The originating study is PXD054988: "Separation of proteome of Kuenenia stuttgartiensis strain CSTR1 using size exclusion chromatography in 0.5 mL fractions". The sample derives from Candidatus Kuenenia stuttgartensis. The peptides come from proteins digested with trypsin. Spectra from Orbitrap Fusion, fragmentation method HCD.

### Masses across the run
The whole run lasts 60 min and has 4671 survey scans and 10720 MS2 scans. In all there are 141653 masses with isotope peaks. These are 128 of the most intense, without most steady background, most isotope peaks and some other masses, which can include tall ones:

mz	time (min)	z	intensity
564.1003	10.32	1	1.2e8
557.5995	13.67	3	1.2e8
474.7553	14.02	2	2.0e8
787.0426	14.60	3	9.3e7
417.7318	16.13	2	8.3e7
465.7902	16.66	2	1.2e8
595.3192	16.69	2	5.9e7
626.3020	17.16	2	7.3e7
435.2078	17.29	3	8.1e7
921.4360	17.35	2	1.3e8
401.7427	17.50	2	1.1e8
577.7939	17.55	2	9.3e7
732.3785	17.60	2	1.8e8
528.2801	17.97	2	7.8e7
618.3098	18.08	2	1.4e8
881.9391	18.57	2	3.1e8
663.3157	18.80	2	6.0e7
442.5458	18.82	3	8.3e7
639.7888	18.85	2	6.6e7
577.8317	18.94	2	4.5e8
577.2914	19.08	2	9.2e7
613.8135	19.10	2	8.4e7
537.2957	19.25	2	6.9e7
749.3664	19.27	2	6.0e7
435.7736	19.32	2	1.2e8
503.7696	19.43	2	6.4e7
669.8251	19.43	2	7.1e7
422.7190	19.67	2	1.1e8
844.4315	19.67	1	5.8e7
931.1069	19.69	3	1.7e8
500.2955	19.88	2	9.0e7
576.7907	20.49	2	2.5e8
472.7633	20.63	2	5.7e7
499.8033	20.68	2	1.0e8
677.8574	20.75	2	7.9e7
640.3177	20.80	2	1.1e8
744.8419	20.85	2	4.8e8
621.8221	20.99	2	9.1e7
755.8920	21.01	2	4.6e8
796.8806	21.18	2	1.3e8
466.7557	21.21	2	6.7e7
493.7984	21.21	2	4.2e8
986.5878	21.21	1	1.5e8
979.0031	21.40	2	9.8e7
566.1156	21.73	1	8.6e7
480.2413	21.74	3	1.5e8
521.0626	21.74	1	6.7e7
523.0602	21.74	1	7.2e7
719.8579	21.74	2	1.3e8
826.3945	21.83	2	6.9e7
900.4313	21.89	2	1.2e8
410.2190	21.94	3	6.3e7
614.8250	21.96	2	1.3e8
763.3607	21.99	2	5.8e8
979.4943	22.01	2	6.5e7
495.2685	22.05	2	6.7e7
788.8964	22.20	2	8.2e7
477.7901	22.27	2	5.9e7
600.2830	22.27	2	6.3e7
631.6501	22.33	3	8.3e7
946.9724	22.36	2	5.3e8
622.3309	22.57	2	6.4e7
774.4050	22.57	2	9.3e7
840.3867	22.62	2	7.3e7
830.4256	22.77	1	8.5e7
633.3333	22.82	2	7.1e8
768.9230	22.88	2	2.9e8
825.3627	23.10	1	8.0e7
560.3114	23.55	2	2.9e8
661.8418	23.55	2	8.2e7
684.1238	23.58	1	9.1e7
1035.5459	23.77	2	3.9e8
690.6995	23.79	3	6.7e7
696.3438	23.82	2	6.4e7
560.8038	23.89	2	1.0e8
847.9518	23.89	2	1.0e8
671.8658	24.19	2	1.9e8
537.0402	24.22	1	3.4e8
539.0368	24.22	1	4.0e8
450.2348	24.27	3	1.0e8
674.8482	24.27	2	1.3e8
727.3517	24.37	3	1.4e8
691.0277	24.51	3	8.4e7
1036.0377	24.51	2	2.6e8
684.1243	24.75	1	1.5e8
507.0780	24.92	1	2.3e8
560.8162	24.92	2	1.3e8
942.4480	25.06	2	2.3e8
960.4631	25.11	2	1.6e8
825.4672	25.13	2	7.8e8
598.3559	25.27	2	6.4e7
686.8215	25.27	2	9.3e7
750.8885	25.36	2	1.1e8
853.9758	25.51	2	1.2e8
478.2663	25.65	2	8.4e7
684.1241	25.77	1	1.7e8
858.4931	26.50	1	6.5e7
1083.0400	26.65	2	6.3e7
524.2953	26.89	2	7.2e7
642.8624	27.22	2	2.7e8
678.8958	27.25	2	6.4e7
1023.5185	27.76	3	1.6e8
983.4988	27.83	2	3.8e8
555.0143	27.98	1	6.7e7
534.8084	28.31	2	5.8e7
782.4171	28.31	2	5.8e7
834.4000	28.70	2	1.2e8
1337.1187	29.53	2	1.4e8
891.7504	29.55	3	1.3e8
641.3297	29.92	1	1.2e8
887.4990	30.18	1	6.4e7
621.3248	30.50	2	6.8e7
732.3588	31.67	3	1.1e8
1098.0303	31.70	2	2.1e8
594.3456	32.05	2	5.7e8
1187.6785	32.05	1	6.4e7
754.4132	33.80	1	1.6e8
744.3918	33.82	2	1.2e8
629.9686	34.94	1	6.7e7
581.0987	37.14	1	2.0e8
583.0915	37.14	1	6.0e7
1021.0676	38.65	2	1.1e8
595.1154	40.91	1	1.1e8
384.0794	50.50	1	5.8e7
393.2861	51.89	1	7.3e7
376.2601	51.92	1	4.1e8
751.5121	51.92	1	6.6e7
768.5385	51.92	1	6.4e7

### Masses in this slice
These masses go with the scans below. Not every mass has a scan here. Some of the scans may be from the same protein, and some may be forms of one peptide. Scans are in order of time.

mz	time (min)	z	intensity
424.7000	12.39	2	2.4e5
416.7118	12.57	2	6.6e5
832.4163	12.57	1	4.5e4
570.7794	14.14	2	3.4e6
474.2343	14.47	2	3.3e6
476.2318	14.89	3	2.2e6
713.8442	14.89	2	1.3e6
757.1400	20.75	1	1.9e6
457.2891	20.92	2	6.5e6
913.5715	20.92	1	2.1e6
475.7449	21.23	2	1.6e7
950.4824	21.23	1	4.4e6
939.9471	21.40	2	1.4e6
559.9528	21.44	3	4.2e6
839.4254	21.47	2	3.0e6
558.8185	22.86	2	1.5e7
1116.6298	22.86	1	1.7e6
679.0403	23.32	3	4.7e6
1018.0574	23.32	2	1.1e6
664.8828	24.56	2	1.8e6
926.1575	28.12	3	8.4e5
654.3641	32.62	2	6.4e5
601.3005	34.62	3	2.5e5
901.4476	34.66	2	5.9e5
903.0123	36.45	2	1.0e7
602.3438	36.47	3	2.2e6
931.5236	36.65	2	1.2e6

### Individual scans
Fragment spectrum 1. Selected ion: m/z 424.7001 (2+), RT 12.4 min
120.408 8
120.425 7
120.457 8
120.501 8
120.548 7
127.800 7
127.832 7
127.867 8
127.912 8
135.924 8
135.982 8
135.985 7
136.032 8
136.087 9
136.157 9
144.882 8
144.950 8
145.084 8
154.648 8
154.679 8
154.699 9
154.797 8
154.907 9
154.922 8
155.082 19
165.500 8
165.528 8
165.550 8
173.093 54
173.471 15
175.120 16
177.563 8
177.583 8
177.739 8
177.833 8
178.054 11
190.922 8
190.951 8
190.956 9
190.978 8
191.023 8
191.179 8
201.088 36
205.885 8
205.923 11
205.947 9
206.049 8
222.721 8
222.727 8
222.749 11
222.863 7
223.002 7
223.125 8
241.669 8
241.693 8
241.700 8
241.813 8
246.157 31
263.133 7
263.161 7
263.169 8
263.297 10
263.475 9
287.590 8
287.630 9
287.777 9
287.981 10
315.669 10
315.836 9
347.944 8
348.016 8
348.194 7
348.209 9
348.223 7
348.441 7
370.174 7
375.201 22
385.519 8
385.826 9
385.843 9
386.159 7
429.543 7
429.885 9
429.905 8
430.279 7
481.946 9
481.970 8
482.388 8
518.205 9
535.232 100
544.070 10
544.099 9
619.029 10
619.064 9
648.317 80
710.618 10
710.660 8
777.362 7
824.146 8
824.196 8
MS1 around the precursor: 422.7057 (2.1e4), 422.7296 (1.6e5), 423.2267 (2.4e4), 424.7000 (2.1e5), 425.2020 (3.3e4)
Candidate sequences:
1. AEIC[Carbamidomethyl]EAR - very strong, 99%
Peaks accounted for:
175.120  y1
246.157  y2
375.201  y3
535.232  y4
648.317  y5
777.362  y6
201.088  b2
518.205  y4-NH3
173.093  a2

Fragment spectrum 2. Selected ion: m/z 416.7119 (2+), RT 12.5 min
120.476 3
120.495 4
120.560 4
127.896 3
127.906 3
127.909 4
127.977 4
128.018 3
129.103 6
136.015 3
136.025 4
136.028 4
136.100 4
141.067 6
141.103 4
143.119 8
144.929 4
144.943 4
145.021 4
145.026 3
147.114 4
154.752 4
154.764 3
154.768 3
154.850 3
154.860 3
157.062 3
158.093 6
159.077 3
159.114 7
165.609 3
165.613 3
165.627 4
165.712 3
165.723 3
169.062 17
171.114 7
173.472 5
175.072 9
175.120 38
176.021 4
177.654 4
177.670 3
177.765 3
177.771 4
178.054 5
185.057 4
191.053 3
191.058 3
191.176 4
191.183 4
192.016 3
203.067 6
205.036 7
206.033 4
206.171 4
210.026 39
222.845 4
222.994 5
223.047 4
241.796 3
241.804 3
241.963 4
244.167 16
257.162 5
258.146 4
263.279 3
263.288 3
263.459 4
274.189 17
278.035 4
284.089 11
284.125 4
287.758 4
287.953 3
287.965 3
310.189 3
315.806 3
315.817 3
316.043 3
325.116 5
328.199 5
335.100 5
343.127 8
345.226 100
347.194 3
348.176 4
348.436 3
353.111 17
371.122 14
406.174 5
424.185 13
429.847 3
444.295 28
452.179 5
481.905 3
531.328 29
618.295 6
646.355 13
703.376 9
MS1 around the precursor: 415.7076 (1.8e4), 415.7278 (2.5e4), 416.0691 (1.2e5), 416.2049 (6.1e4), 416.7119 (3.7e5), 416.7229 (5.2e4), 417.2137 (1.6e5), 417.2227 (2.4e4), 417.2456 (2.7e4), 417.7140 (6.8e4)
Candidate sequences:
1. EGDSVAVR - very strong, 99%
Peaks accounted for:
175.120  y1
274.189  y2
345.226  y3
444.295  y4
531.328  y5
646.355  y6
703.376  y7
158.093  y1-NH3
257.162  y2-NH3
328.199  y3-NH3
169.062  b2-H2O
284.089  b3-H2O
371.122  b4-H2O
159.077  a2
143.119  internal VA-CO
171.114  internal VA
175.072  internal DS-CO
185.057  internal DS-H2O
203.067  internal DS
258.146  internal SVA

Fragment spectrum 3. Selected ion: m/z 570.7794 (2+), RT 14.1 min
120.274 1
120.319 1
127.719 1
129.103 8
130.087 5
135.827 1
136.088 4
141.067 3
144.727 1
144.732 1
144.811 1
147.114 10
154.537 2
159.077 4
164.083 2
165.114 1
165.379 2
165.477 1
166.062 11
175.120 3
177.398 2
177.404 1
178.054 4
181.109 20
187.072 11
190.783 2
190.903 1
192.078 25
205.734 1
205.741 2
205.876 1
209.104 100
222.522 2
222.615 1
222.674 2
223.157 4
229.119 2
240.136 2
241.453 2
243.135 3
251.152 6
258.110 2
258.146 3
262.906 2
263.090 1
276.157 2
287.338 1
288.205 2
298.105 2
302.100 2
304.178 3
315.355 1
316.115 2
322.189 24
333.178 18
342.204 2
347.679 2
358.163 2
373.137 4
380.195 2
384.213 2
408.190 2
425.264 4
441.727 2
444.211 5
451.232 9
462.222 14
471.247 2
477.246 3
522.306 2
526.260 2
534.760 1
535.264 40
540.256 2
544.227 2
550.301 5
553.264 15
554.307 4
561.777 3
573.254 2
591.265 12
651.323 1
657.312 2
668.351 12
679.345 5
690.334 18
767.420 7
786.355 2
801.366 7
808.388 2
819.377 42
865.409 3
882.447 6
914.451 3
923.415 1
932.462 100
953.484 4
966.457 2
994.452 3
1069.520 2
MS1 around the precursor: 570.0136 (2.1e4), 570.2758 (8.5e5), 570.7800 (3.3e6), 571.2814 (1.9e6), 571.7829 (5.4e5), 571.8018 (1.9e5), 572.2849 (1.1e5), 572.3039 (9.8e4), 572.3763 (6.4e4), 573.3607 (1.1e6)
Candidate sequences:
1. AHLEVEEGEK - very strong, 99%
Peaks accounted for:
147.114  y1
276.157  y2
333.178  y3
462.222  y4
591.265  y5
690.334  y6
819.377  y7
932.462  y8
1069.520  y9
535.264  y9++
209.104  b2
322.189  b3
451.232  b4
550.301  b5
679.345  b6
808.388  b7
865.409  b8
994.452  b9
129.103  y1-H2O
130.087  y1-NH3
258.146  y2-H2O
444.211  y4-H2O
573.254  y5-H2O
801.366  y7-H2O
914.451  y8-H2O
526.260  y9-H2O++
304.178  b3-H2O
181.109  a2
522.306  a5
966.457  a9
561.777  prec-H2O++
159.077  internal EG-CO
187.072  internal EG
223.157  internal HL-CO
229.119  internal EV
243.135  internal LE
251.152  internal HL
298.105  internal EEG-H2O
316.115  internal EEG
342.204  internal LEV
358.163  internal EVE
380.195  internal HLE
471.247  internal LEVE

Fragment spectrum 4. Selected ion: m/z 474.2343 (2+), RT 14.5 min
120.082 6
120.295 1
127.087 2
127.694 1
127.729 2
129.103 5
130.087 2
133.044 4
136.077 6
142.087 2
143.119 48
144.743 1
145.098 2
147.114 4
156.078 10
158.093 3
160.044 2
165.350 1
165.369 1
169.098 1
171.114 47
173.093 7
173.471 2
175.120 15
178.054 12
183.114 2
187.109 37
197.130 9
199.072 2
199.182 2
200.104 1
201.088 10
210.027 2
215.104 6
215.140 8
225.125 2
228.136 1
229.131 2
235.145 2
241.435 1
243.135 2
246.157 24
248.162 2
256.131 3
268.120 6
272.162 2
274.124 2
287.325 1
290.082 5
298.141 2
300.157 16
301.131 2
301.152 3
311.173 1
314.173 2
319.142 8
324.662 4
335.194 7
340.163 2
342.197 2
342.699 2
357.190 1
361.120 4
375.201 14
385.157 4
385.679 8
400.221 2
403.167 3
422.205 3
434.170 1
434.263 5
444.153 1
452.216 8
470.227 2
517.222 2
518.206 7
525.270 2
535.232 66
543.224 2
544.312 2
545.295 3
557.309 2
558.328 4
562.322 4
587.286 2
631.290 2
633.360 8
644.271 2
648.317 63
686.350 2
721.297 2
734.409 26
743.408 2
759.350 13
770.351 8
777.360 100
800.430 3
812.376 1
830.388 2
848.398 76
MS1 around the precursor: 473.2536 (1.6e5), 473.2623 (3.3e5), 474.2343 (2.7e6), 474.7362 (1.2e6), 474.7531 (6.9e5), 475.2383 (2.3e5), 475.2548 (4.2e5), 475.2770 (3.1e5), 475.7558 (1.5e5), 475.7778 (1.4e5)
Against scan 1, the neutral mass is about 99.07 Da heavier. Shared peaks include scan 1's y1, y2, y3, y4, y5 and y6. Shifted by that mass: that scan's b2 to 300.157 (b3 here).
Candidate sequences:
1. VAEIC[Carbamidomethyl]EAR - very strong, 99%
Peaks accounted for:
175.120  y1
246.157  y2
375.201  y3
535.232  y4
268.120  y4++
648.317  y5
324.662  y5++
777.360  y6
848.398  y7
171.114  b2
300.157  b3
158.093  y1-NH3
229.131  y2-NH3
357.190  y3-H2O
517.222  y4-H2O
518.206  y4-NH3
631.290  y5-NH3
759.350  y6-H2O
830.388  y7-H2O
143.119  a2
272.162  a3
173.093  internal AE-CO
201.088  internal AE
215.140  internal EI-CO
225.125  internal EI-H2O
243.135  internal EI
274.124  internal IC[Carbamidomethyl]
290.082  internal C[Carbamidomethyl]E
314.173  internal AEI
361.120  internal C[Carbamidomethyl]EA
385.157  internal EIC[Carbamidomethyl]-H2O
403.167  internal EIC[Carbamidomethyl]
133.044  imm C(cam)
Likely also present: DVTAQVSTK (2+), giving y1 147.114, b2 215.104, y2 248.162, y3 335.194, y4 434.263, y5 562.322, y6 633.360, y7 734.409

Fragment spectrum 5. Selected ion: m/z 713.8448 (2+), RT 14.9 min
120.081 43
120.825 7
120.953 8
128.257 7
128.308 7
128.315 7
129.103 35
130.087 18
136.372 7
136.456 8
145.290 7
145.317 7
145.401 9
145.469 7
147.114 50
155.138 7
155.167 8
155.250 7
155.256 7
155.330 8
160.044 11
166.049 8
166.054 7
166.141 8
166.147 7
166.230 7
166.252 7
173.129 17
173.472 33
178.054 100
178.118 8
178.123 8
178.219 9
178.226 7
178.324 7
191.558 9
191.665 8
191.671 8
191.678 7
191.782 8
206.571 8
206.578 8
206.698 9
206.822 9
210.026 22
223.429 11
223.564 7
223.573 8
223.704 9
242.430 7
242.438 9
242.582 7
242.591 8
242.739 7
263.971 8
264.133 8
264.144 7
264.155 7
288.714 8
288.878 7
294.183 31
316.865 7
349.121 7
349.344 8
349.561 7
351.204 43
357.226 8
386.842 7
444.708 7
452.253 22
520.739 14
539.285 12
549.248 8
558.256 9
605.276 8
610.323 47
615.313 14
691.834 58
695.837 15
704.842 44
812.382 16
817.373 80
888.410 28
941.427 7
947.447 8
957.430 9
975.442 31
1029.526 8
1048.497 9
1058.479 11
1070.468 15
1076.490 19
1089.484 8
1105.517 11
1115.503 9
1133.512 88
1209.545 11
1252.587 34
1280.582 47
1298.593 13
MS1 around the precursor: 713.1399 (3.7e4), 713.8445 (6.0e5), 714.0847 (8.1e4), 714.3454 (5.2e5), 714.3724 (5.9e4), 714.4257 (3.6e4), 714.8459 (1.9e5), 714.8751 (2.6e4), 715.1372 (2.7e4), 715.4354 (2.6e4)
Candidate sequences:
1. TVREESDASTGFK - very strong, 99%
Peaks accounted for:
147.114  y1
294.183  y2
351.204  y3
452.253  y4
539.285  y5
610.323  y6
812.382  y8
941.427  y9
1070.468  y10
357.226  b3
615.313  b5
817.373  b7
888.410  b8
444.708  b8++
975.442  b9
1076.490  b10
1133.512  b11
1280.582  b12
129.103  y1-H2O
130.087  y1-NH3
1209.545  y11-NH3
605.276  y11-NH3++
957.430  b9-H2O
1058.479  b10-H2O
1115.503  b11-H2O
558.256  b11-H2O++
173.129  a2
947.447  a9
1048.497  a10
1105.517  a11
1252.587  a12
704.842  prec-H2O++
120.081  imm F

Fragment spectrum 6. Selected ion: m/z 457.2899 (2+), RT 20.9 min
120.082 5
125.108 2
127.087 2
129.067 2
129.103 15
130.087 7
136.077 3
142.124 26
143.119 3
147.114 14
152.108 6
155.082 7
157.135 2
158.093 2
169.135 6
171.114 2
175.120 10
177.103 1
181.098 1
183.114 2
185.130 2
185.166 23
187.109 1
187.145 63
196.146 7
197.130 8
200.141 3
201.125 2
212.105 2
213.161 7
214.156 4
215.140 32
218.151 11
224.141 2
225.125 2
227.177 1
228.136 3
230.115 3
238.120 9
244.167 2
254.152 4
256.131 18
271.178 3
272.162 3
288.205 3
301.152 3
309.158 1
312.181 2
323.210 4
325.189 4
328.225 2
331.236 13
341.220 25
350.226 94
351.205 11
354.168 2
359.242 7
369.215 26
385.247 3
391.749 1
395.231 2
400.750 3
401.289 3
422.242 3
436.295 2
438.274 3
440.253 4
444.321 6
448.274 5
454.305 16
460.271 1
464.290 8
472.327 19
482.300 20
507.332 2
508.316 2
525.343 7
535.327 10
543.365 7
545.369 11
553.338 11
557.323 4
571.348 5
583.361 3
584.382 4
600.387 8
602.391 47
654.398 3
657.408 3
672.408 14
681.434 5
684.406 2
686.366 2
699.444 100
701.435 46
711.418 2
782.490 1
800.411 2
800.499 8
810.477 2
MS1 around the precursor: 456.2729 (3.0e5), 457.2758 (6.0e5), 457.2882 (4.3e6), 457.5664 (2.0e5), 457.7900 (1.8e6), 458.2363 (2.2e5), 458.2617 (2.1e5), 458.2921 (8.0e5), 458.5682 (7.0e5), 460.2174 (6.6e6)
Candidate sequences:
1. ITPGTLLAK - very strong, 99%
Peaks accounted for:
147.114  y1
218.151  y2
331.236  y3
444.321  y4
545.369  y5
602.391  y6
699.444  y7
350.226  y7++
800.499  y8
400.750  y8++
215.140  b2
369.215  b4
129.103  y1-H2O
130.087  y1-NH3
200.141  y2-H2O
201.125  y2-NH3
584.382  y6-H2O
681.434  y7-H2O
341.220  y7-H2O++
197.130  b2-H2O
351.205  b4-H2O
187.145  a2
127.087  internal PG-CO
155.082  internal PG
157.135  internal LA-CO
185.130  internal LA
227.177  internal LL
238.120  internal TPG-H2O
254.152  internal GTL-H2O
256.131  internal TPG
272.162  internal GTL
328.225  internal TLL
385.247  internal GTLL
482.300  internal PGTLL
553.338  internal PGTLLA

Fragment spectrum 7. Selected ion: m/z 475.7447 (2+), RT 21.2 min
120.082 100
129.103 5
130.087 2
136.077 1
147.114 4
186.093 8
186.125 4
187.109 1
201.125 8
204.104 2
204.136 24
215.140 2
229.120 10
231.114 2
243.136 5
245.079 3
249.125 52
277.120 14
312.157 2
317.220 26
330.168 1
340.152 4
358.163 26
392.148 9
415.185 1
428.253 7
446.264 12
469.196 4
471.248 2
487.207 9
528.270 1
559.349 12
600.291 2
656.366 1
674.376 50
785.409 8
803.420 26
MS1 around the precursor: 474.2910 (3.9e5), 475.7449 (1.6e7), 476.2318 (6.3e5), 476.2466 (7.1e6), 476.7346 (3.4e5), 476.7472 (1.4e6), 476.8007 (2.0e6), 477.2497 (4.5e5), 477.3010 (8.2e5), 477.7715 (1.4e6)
Candidate sequences:
1. FEDIEIGK - very strong, 99%
Peaks accounted for:
147.114  y1
204.136  y2
317.220  y3
446.264  y4
559.349  y5
674.376  y6
803.420  y7
277.120  b2
392.148  b3
129.103  y1-H2O
130.087  y1-NH3
186.125  y2-H2O
187.109  y2-NH3
428.253  y4-H2O
656.366  y6-H2O
785.409  y7-H2O
249.125  a2
201.125  internal DI-CO
215.140  internal IE-CO
229.120  internal DI
243.136  internal IE
245.079  internal ED
340.152  internal EDI-H2O
358.163  internal EDI
471.248  internal DIEI
487.207  internal EDIE
120.082  imm F

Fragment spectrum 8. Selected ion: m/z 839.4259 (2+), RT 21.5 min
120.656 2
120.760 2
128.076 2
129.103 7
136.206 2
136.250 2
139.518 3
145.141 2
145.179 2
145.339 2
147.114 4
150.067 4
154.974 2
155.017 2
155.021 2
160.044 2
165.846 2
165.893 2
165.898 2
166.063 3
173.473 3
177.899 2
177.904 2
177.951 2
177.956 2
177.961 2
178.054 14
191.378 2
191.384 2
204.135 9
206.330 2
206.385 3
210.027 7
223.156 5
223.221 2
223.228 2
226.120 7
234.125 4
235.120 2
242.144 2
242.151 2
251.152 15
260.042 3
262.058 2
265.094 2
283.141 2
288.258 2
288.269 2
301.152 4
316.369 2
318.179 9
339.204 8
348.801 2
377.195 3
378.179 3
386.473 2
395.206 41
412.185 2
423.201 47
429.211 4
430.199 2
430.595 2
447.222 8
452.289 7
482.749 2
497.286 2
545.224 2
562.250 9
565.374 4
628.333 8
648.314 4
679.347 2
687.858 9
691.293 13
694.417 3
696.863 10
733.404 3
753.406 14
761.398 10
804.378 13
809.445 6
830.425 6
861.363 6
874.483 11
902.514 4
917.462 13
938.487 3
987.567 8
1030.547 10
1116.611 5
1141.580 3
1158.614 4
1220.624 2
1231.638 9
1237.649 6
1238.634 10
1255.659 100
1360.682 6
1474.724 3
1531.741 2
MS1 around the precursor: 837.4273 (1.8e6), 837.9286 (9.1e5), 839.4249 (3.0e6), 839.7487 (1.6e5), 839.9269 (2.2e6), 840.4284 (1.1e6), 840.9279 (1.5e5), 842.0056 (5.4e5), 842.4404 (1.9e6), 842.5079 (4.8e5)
Candidate sequences:
1. GDLHPQIIIEDENGK - very strong, 99%
Peaks accounted for:
147.114  y1
204.135  y2
318.179  y3
447.222  y4
562.250  y5
691.293  y6
804.378  y7
917.462  y8
1030.547  y9
1158.614  y10
1255.659  y11
628.333  y11++
696.863  y12++
753.406  y13++
423.201  b4
648.314  b6
761.398  b7
874.483  b8
987.567  b9
1116.611  b10
1231.638  b11
1360.682  b12
1474.724  b13
1531.741  b14
129.103  y1-H2O
301.152  y3-NH3
429.211  y4-H2O
430.199  y4-NH3
545.224  y5-NH3
1141.580  y10-NH3
1237.649  y11-H2O
1238.634  y11-NH3
687.858  y12-H2O++
395.206  a4
733.404  a7
830.425  prec-H2O++
223.156  internal LH-CO
226.120  internal PQ
235.120  internal HP
242.151  internal QI
251.152  internal LH
339.204  internal PQI
452.289  internal PQII
565.374  internal PQIII
694.417  internal PQIIIE

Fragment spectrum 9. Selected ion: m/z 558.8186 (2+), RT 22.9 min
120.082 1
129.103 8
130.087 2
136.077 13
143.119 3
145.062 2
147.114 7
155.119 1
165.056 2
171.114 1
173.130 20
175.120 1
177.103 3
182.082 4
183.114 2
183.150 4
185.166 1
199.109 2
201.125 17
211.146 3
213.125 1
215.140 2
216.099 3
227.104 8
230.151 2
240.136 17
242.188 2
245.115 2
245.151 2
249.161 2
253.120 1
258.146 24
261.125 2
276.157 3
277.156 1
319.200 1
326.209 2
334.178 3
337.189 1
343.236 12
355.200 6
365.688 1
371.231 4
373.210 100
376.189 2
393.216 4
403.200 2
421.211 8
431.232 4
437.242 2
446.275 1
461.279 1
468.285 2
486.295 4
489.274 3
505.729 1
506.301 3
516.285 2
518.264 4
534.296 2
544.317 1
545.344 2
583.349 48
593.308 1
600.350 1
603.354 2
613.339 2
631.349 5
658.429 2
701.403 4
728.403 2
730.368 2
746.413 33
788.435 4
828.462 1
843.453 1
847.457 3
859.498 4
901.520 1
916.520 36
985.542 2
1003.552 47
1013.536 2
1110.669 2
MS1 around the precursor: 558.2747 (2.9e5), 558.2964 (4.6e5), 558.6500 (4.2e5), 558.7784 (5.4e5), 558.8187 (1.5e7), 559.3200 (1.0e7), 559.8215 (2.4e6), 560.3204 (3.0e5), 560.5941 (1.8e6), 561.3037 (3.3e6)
Candidate sequences:
1. ISGLYPIPEK - very strong, 99%
Peaks accounted for:
147.114  y1
276.157  y2
373.210  y3
486.295  y4
583.349  y5
746.413  y6
859.498  y7
916.520  y8
1003.552  y9
201.125  b2
258.146  b3
371.231  b4
534.296  b5
631.349  b6
129.103  y1-H2O
130.087  y1-NH3
355.200  y3-H2O
468.285  y4-H2O
728.403  y6-H2O
985.542  y9-H2O
183.114  b2-H2O
240.136  b3-H2O
516.285  b5-H2O
613.339  b6-H2O
173.130  a2
230.151  a3
343.236  a4
506.301  a5
603.354  a6
143.119  internal GL-CO
145.062  internal SG
171.114  internal GL
183.150  internal PI-CO
199.109  internal PE-CO
211.146  internal PI
227.104  internal PE
249.161  internal LY-CO
261.125  internal YP
277.156  internal LY
334.178  internal GLY
421.211  internal SGLY
431.232  internal GLYP
437.242  internal PIPE
136.077  imm Y

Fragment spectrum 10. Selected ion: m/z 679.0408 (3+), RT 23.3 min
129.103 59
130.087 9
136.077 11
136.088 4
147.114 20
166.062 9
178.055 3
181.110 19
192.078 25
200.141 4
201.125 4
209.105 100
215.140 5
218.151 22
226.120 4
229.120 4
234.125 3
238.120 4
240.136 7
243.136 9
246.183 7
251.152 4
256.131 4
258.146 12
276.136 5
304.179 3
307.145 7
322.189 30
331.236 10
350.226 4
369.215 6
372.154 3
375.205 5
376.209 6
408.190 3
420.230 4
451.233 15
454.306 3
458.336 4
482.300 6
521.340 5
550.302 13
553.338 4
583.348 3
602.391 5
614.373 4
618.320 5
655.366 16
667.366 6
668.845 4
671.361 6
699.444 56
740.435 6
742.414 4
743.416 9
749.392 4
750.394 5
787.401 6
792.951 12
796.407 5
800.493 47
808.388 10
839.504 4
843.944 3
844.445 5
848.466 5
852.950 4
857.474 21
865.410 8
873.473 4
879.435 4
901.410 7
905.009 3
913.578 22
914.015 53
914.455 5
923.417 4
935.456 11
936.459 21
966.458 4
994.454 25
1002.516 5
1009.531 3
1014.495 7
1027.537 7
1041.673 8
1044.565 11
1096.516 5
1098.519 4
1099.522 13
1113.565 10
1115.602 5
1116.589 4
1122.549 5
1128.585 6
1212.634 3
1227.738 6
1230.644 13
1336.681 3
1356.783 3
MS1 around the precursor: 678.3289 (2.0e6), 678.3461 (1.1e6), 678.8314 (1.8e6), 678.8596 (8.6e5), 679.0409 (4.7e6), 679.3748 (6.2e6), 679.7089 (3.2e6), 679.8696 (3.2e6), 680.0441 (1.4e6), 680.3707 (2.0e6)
Relative to scan 3, this peptide measures about 894.56 Da heavier. Shared peaks include scan 3's b2, b3, b4, b5, b7, b8, b9 and y1. Moved by the same mass: scan 3's y3 to 1227.738 (y12 here), y4 to 1356.783 (y13 here).
Candidate sequences:
1. AHLEVEEGEKITPGTLLAK - very strong, 99%
Peaks accounted for:
147.114  y1
218.151  y2
331.236  y3
602.391  y6
699.444  y7
350.226  y7++
800.493  y8
913.578  y9
1041.673  y10
521.340  y10++
1227.738  y12
614.373  y12++
1356.783  y13
743.416  y14++
792.951  y15++
857.474  y16++
914.015  y17++
655.366  y18+++
209.105  b2
322.189  b3
451.233  b4
226.120  b4++
550.302  b5
808.388  b7
865.410  b8
994.454  b9
1122.549  b10
618.320  b11++
1336.681  b12
668.845  b12++
796.407  b15++
852.950  b16++
129.103  y1-H2O
130.087  y1-NH3
200.141  y2-H2O
201.125  y2-NH3
848.466  y16-H2O++
905.009  y17-H2O++
304.179  b3-H2O
787.401  b15-H2O++
843.944  b16-H2O++
181.110  a2
966.458  a9
215.140  internal IT
229.120  internal EV
238.120  internal TPG-H2O
240.136  internal EK-H2O
243.136  internal LE
251.152  internal HL
256.131  internal TPG
258.146  internal EK
369.215  internal ITPG
482.300  internal PGTLL
553.338  internal PGTLLA
844.445  b16-H2O++ iso1
Likely also present: KWENVEDIVVK (2+), giving y2 246.183, y4 458.336, b7 901.410, b8 1014.495, y9 1044.565, b9 1113.565, b10 1212.634, y10 1230.644

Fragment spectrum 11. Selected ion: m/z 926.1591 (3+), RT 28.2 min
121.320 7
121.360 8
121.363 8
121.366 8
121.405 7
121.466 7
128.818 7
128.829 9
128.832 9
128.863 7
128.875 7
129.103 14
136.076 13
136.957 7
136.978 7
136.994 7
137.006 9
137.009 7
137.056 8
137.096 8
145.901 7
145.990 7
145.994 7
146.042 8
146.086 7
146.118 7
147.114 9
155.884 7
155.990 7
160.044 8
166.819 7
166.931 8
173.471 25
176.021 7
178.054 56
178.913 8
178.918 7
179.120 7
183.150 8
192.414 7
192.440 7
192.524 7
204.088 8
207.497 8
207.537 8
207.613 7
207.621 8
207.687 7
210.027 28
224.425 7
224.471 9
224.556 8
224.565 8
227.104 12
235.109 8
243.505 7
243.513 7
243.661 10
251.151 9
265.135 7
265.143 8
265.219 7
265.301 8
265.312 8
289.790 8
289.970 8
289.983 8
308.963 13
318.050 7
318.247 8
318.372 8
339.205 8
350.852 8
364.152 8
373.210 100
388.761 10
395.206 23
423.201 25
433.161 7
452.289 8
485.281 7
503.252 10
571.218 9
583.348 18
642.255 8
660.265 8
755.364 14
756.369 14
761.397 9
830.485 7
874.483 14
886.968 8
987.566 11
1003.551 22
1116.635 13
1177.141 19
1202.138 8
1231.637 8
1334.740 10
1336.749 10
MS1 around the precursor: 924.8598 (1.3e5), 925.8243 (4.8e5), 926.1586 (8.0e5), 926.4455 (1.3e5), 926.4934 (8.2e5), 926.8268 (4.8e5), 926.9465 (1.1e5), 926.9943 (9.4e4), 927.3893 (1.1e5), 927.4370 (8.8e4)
Candidate sequences:
1. GDLHPQIIIEDENGKISGLYPIPEK with an M+1 precursor - strong, 90%
Peaks accounted for:
147.114  y1
373.210  y3
583.348  y5
1003.551  y9
1116.635  y10
1177.141  y21++
423.201  b4
761.397  b7
874.483  b8
987.566  b9
1231.637  b11
886.968  b16++
1202.138  b22++
129.103  y1-H2O
485.281  b9-H2O++
395.206  a4
339.205  internal PQI
452.289  internal PQII
136.076  imm Y

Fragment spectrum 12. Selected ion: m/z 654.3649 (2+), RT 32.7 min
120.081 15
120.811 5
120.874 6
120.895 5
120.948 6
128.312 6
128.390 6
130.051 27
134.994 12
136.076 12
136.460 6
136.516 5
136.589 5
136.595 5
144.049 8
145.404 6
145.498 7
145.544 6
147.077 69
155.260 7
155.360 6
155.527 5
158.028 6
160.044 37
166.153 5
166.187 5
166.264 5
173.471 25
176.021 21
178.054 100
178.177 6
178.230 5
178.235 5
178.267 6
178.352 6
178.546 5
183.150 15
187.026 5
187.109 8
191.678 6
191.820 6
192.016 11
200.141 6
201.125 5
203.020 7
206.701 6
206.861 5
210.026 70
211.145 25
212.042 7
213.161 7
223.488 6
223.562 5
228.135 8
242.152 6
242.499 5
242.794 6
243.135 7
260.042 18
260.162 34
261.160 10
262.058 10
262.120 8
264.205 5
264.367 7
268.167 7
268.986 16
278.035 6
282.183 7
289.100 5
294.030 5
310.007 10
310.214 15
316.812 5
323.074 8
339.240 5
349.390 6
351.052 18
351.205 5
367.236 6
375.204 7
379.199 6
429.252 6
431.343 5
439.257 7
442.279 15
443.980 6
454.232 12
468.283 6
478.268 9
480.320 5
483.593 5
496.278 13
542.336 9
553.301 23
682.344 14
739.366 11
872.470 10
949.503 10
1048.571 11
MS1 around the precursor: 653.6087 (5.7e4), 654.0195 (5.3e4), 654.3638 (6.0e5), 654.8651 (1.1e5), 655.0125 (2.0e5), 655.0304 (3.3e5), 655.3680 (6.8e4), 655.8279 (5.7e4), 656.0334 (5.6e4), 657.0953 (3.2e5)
Candidate sequences:
1. AGDPLVEGPLVLQ - very strong, 99%
Peaks accounted for:
147.077  y1
260.162  y2
454.232  b5
553.301  b6
682.344  b7
739.366  b8
949.503  b10
1048.571  b11
130.051  y1-NH3
242.152  y2-H2O
243.135  y2-NH3

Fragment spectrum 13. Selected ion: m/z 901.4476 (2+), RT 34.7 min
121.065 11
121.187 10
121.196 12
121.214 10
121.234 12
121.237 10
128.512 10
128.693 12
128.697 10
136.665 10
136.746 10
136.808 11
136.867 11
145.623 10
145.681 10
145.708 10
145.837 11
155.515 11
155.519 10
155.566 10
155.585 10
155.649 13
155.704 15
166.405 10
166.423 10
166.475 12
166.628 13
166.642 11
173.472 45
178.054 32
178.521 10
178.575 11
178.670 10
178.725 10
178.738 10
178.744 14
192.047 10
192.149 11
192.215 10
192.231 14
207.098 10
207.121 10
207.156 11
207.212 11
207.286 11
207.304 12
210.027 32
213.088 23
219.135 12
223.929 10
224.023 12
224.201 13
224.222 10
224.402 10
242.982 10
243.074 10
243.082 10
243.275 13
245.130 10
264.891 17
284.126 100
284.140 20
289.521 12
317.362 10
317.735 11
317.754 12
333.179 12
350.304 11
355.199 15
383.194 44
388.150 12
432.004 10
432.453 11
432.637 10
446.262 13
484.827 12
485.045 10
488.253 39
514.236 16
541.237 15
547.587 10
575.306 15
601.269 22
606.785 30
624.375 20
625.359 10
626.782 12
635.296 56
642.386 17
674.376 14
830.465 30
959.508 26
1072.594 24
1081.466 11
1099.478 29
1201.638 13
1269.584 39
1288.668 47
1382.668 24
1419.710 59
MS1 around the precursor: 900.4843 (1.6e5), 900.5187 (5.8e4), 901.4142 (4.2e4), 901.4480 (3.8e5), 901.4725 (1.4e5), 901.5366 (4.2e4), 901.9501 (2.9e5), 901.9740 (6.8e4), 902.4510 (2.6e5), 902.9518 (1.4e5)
Candidate sequences:
1. DPAVMSEIEGVVELGEK - very strong, 99%
Peaks accounted for:
333.179  y3
446.262  y4
575.306  y5
674.376  y6
830.465  y8
959.508  y9
1072.594  y10
1201.638  y11
1288.668  y12
1419.710  y13
213.088  b2
284.126  b3
383.194  b4
514.236  b5
601.269  b6
355.199  a4

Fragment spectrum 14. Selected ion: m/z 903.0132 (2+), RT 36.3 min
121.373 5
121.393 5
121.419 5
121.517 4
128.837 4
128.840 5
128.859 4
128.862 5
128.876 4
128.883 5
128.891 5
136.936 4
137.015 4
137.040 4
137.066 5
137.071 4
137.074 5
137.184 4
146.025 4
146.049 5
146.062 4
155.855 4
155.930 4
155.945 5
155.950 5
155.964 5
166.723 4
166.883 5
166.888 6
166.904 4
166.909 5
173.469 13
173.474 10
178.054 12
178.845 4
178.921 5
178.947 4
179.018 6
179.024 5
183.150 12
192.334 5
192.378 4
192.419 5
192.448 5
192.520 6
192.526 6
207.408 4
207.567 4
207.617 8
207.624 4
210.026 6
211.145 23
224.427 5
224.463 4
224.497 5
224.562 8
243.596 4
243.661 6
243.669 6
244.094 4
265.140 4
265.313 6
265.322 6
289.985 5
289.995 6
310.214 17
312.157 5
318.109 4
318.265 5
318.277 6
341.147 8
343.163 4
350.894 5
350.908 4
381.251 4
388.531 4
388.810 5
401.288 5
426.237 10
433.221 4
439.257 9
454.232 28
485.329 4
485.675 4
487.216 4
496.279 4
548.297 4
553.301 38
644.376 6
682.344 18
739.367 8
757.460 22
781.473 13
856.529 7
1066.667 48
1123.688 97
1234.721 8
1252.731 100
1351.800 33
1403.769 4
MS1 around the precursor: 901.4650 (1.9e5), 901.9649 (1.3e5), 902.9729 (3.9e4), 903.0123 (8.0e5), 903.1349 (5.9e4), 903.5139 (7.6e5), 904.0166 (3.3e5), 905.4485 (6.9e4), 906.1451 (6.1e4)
Relative to scan 12, this peptide measures about 497.30 Da heavier. Recurring here: scan 12's b5, b6, b7 and b8. Moved by the same mass: scan 12's y1 to 644.376 (y5 here), y2 to 757.460 (y6 here).
Candidate sequences:
1. AGDPLVEGPLVLQDILR - very strong, 99%
Peaks accounted for:
401.288  y3
644.376  y5
757.460  y6
856.529  y7
1066.667  y9
1123.688  y10
1252.731  y11
1351.800  y12
781.473  y14++
244.094  b3
341.147  b4
454.232  b5
553.301  b6
682.344  b7
739.367  b8
1234.721  y11-H2O
426.237  a5
183.150  internal PL-CO
211.145  internal PL
310.214  internal PLV
439.257  internal PLVE
496.279  internal PLVEG

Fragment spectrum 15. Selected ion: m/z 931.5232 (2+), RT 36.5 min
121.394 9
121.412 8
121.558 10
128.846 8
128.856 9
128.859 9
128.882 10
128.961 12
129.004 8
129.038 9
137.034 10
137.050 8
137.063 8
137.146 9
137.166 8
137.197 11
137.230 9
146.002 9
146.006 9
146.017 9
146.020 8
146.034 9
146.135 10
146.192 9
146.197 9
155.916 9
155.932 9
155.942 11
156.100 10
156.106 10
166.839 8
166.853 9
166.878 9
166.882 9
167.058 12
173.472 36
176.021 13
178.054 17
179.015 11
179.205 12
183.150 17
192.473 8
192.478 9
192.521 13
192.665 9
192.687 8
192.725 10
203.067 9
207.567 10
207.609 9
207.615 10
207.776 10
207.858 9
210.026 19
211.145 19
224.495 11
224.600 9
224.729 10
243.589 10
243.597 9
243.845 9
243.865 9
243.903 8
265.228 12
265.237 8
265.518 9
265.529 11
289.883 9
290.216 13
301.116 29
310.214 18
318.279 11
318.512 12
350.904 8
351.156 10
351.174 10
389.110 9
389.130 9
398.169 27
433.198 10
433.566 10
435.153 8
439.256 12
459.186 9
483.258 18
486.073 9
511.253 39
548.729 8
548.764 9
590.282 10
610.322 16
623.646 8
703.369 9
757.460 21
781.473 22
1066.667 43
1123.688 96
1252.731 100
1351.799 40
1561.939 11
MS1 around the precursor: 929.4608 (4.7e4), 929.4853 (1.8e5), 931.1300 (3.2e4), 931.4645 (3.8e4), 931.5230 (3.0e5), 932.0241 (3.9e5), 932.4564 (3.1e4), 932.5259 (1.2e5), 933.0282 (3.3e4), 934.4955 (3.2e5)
Candidate sequences:
1. [Carbamidomethyl]-AGDPLVEGPLVLQDILR - weak, 40%
2. other - weak, 60%
Peaks accounted for:
757.460  y6
1066.667  y9
1123.688  y10
1252.731  y11
1351.799  y12
1561.939  y14
781.473  y14++
301.116  b3
398.169  b4
511.253  b5
610.322  b6
483.258  a5
310.214  internal PLV
439.256  internal PLVE

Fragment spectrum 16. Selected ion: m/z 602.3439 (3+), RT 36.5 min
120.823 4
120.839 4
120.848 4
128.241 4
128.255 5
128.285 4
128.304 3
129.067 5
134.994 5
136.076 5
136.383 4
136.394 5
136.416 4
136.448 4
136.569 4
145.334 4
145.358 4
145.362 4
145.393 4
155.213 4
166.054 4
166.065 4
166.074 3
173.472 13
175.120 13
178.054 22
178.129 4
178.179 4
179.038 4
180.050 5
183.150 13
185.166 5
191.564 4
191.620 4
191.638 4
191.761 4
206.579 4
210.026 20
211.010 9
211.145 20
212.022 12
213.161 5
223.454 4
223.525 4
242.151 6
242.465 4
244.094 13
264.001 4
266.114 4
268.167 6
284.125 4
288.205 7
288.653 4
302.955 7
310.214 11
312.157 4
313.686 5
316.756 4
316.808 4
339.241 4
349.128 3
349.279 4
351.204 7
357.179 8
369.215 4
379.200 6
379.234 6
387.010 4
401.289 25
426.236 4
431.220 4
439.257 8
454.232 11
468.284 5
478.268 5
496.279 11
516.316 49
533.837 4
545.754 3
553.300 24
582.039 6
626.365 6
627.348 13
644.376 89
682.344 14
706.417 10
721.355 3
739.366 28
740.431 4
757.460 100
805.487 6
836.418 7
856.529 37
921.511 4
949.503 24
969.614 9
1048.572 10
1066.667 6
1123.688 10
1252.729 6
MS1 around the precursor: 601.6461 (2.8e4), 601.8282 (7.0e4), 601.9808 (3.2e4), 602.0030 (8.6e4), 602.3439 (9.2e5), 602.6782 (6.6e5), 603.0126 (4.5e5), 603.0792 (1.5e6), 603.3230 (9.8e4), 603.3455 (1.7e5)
The same neutral mass as scan 14, in a different charge state and at about the same time. Shared peaks include that scan's b8, y3, y5, y6, y7, y9, y10 and y11.
Candidate sequences:
1. AGDPLVEGPLVLQDILR - very strong, 99%
Peaks accounted for:
175.120  y1
288.205  y2
401.289  y3
516.316  y4
644.376  y5
757.460  y6
379.234  y6++
856.529  y7
969.614  y8
1066.667  y9
533.837  y9++
1123.688  y10
1252.729  y11
129.067  b2
244.094  b3
454.232  b5
553.300  b6
682.344  b7
739.366  b8
836.418  b9
949.503  b10
1048.572  b11
626.365  y5-H2O
627.348  y5-NH3
313.686  y5-H2O++
740.431  y6-NH3
721.355  b8-H2O
426.236  a5
921.511  a10
183.150  internal PL-CO
185.166  internal LV-CO
211.145  internal PL
213.161  internal LV
242.151  internal LQ
266.114  internal EGP-H2O
268.167  internal GPL
284.125  internal EGP
310.214  internal PLV
357.179  internal LQD
439.257  internal PLVE
496.279  internal PLVEG

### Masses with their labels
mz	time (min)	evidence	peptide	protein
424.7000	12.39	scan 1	AEIC[Carbamidomethyl]EAR	rpoC
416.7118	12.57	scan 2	EGDSVAVR	rpoC
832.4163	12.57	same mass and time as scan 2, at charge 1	EGDSVAVR	rpoC
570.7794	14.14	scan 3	AHLEVEEGEK	rpoC
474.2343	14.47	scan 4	VAEIC[Carbamidomethyl]EAR	rpoC
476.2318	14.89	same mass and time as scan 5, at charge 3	TVREESDASTGFK	rpoC
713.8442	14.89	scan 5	TVREESDASTGFK	rpoC
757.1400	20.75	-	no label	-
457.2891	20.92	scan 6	ITPGTLLAK	rpoC
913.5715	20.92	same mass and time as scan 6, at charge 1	ITPGTLLAK	rpoC
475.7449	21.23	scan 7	FEDIEIGK	rpoC
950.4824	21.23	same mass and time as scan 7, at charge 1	FEDIEIGK	rpoC
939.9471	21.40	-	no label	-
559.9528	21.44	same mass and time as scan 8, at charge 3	GDLHPQIIIEDENGK	rpoC
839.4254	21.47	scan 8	GDLHPQIIIEDENGK	rpoC
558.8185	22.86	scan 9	ISGLYPIPEK	rpoC
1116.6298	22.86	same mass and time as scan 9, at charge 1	ISGLYPIPEK	rpoC
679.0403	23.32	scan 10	AHLEVEEGEKITPGTLLAK	rpoC
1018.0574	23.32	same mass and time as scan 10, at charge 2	AHLEVEEGEKITPGTLLAK	rpoC
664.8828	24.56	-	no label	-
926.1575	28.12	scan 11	GDLHPQIIIEDENGKISGLYPIPEK with an M+1 precursor	rpoC
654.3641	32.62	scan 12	AGDPLVEGPLVLQ	rpoC
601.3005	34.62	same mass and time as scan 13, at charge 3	DPAVMSEIEGVVELGEK	rpoC
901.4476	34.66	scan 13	DPAVMSEIEGVVELGEK	rpoC
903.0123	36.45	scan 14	AGDPLVEGPLVLQDILR	rpoC
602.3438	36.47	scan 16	AGDPLVEGPLVLQDILR	rpoC
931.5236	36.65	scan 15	[Carbamidomethyl]-AGDPLVEGPLVLQDILR (only a guess)	rpoC, if the peptide is right

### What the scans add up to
- Scans 1, 2, 3, 4, 5, 6, 7, 8, 9, 10, 11, 12, 13, 14 and 16: 14 peptides of DNA-directed RNA polymerase subunit beta' (rpoC, Q1Q127, Kuenenia stuttgartiensis). These scans cover residues 997-1004, 1027-1047, 1056-1099, 1117-1124, 1128-1144 and 1181-1197 of its 1369 residues. Scan 15 may belong here too.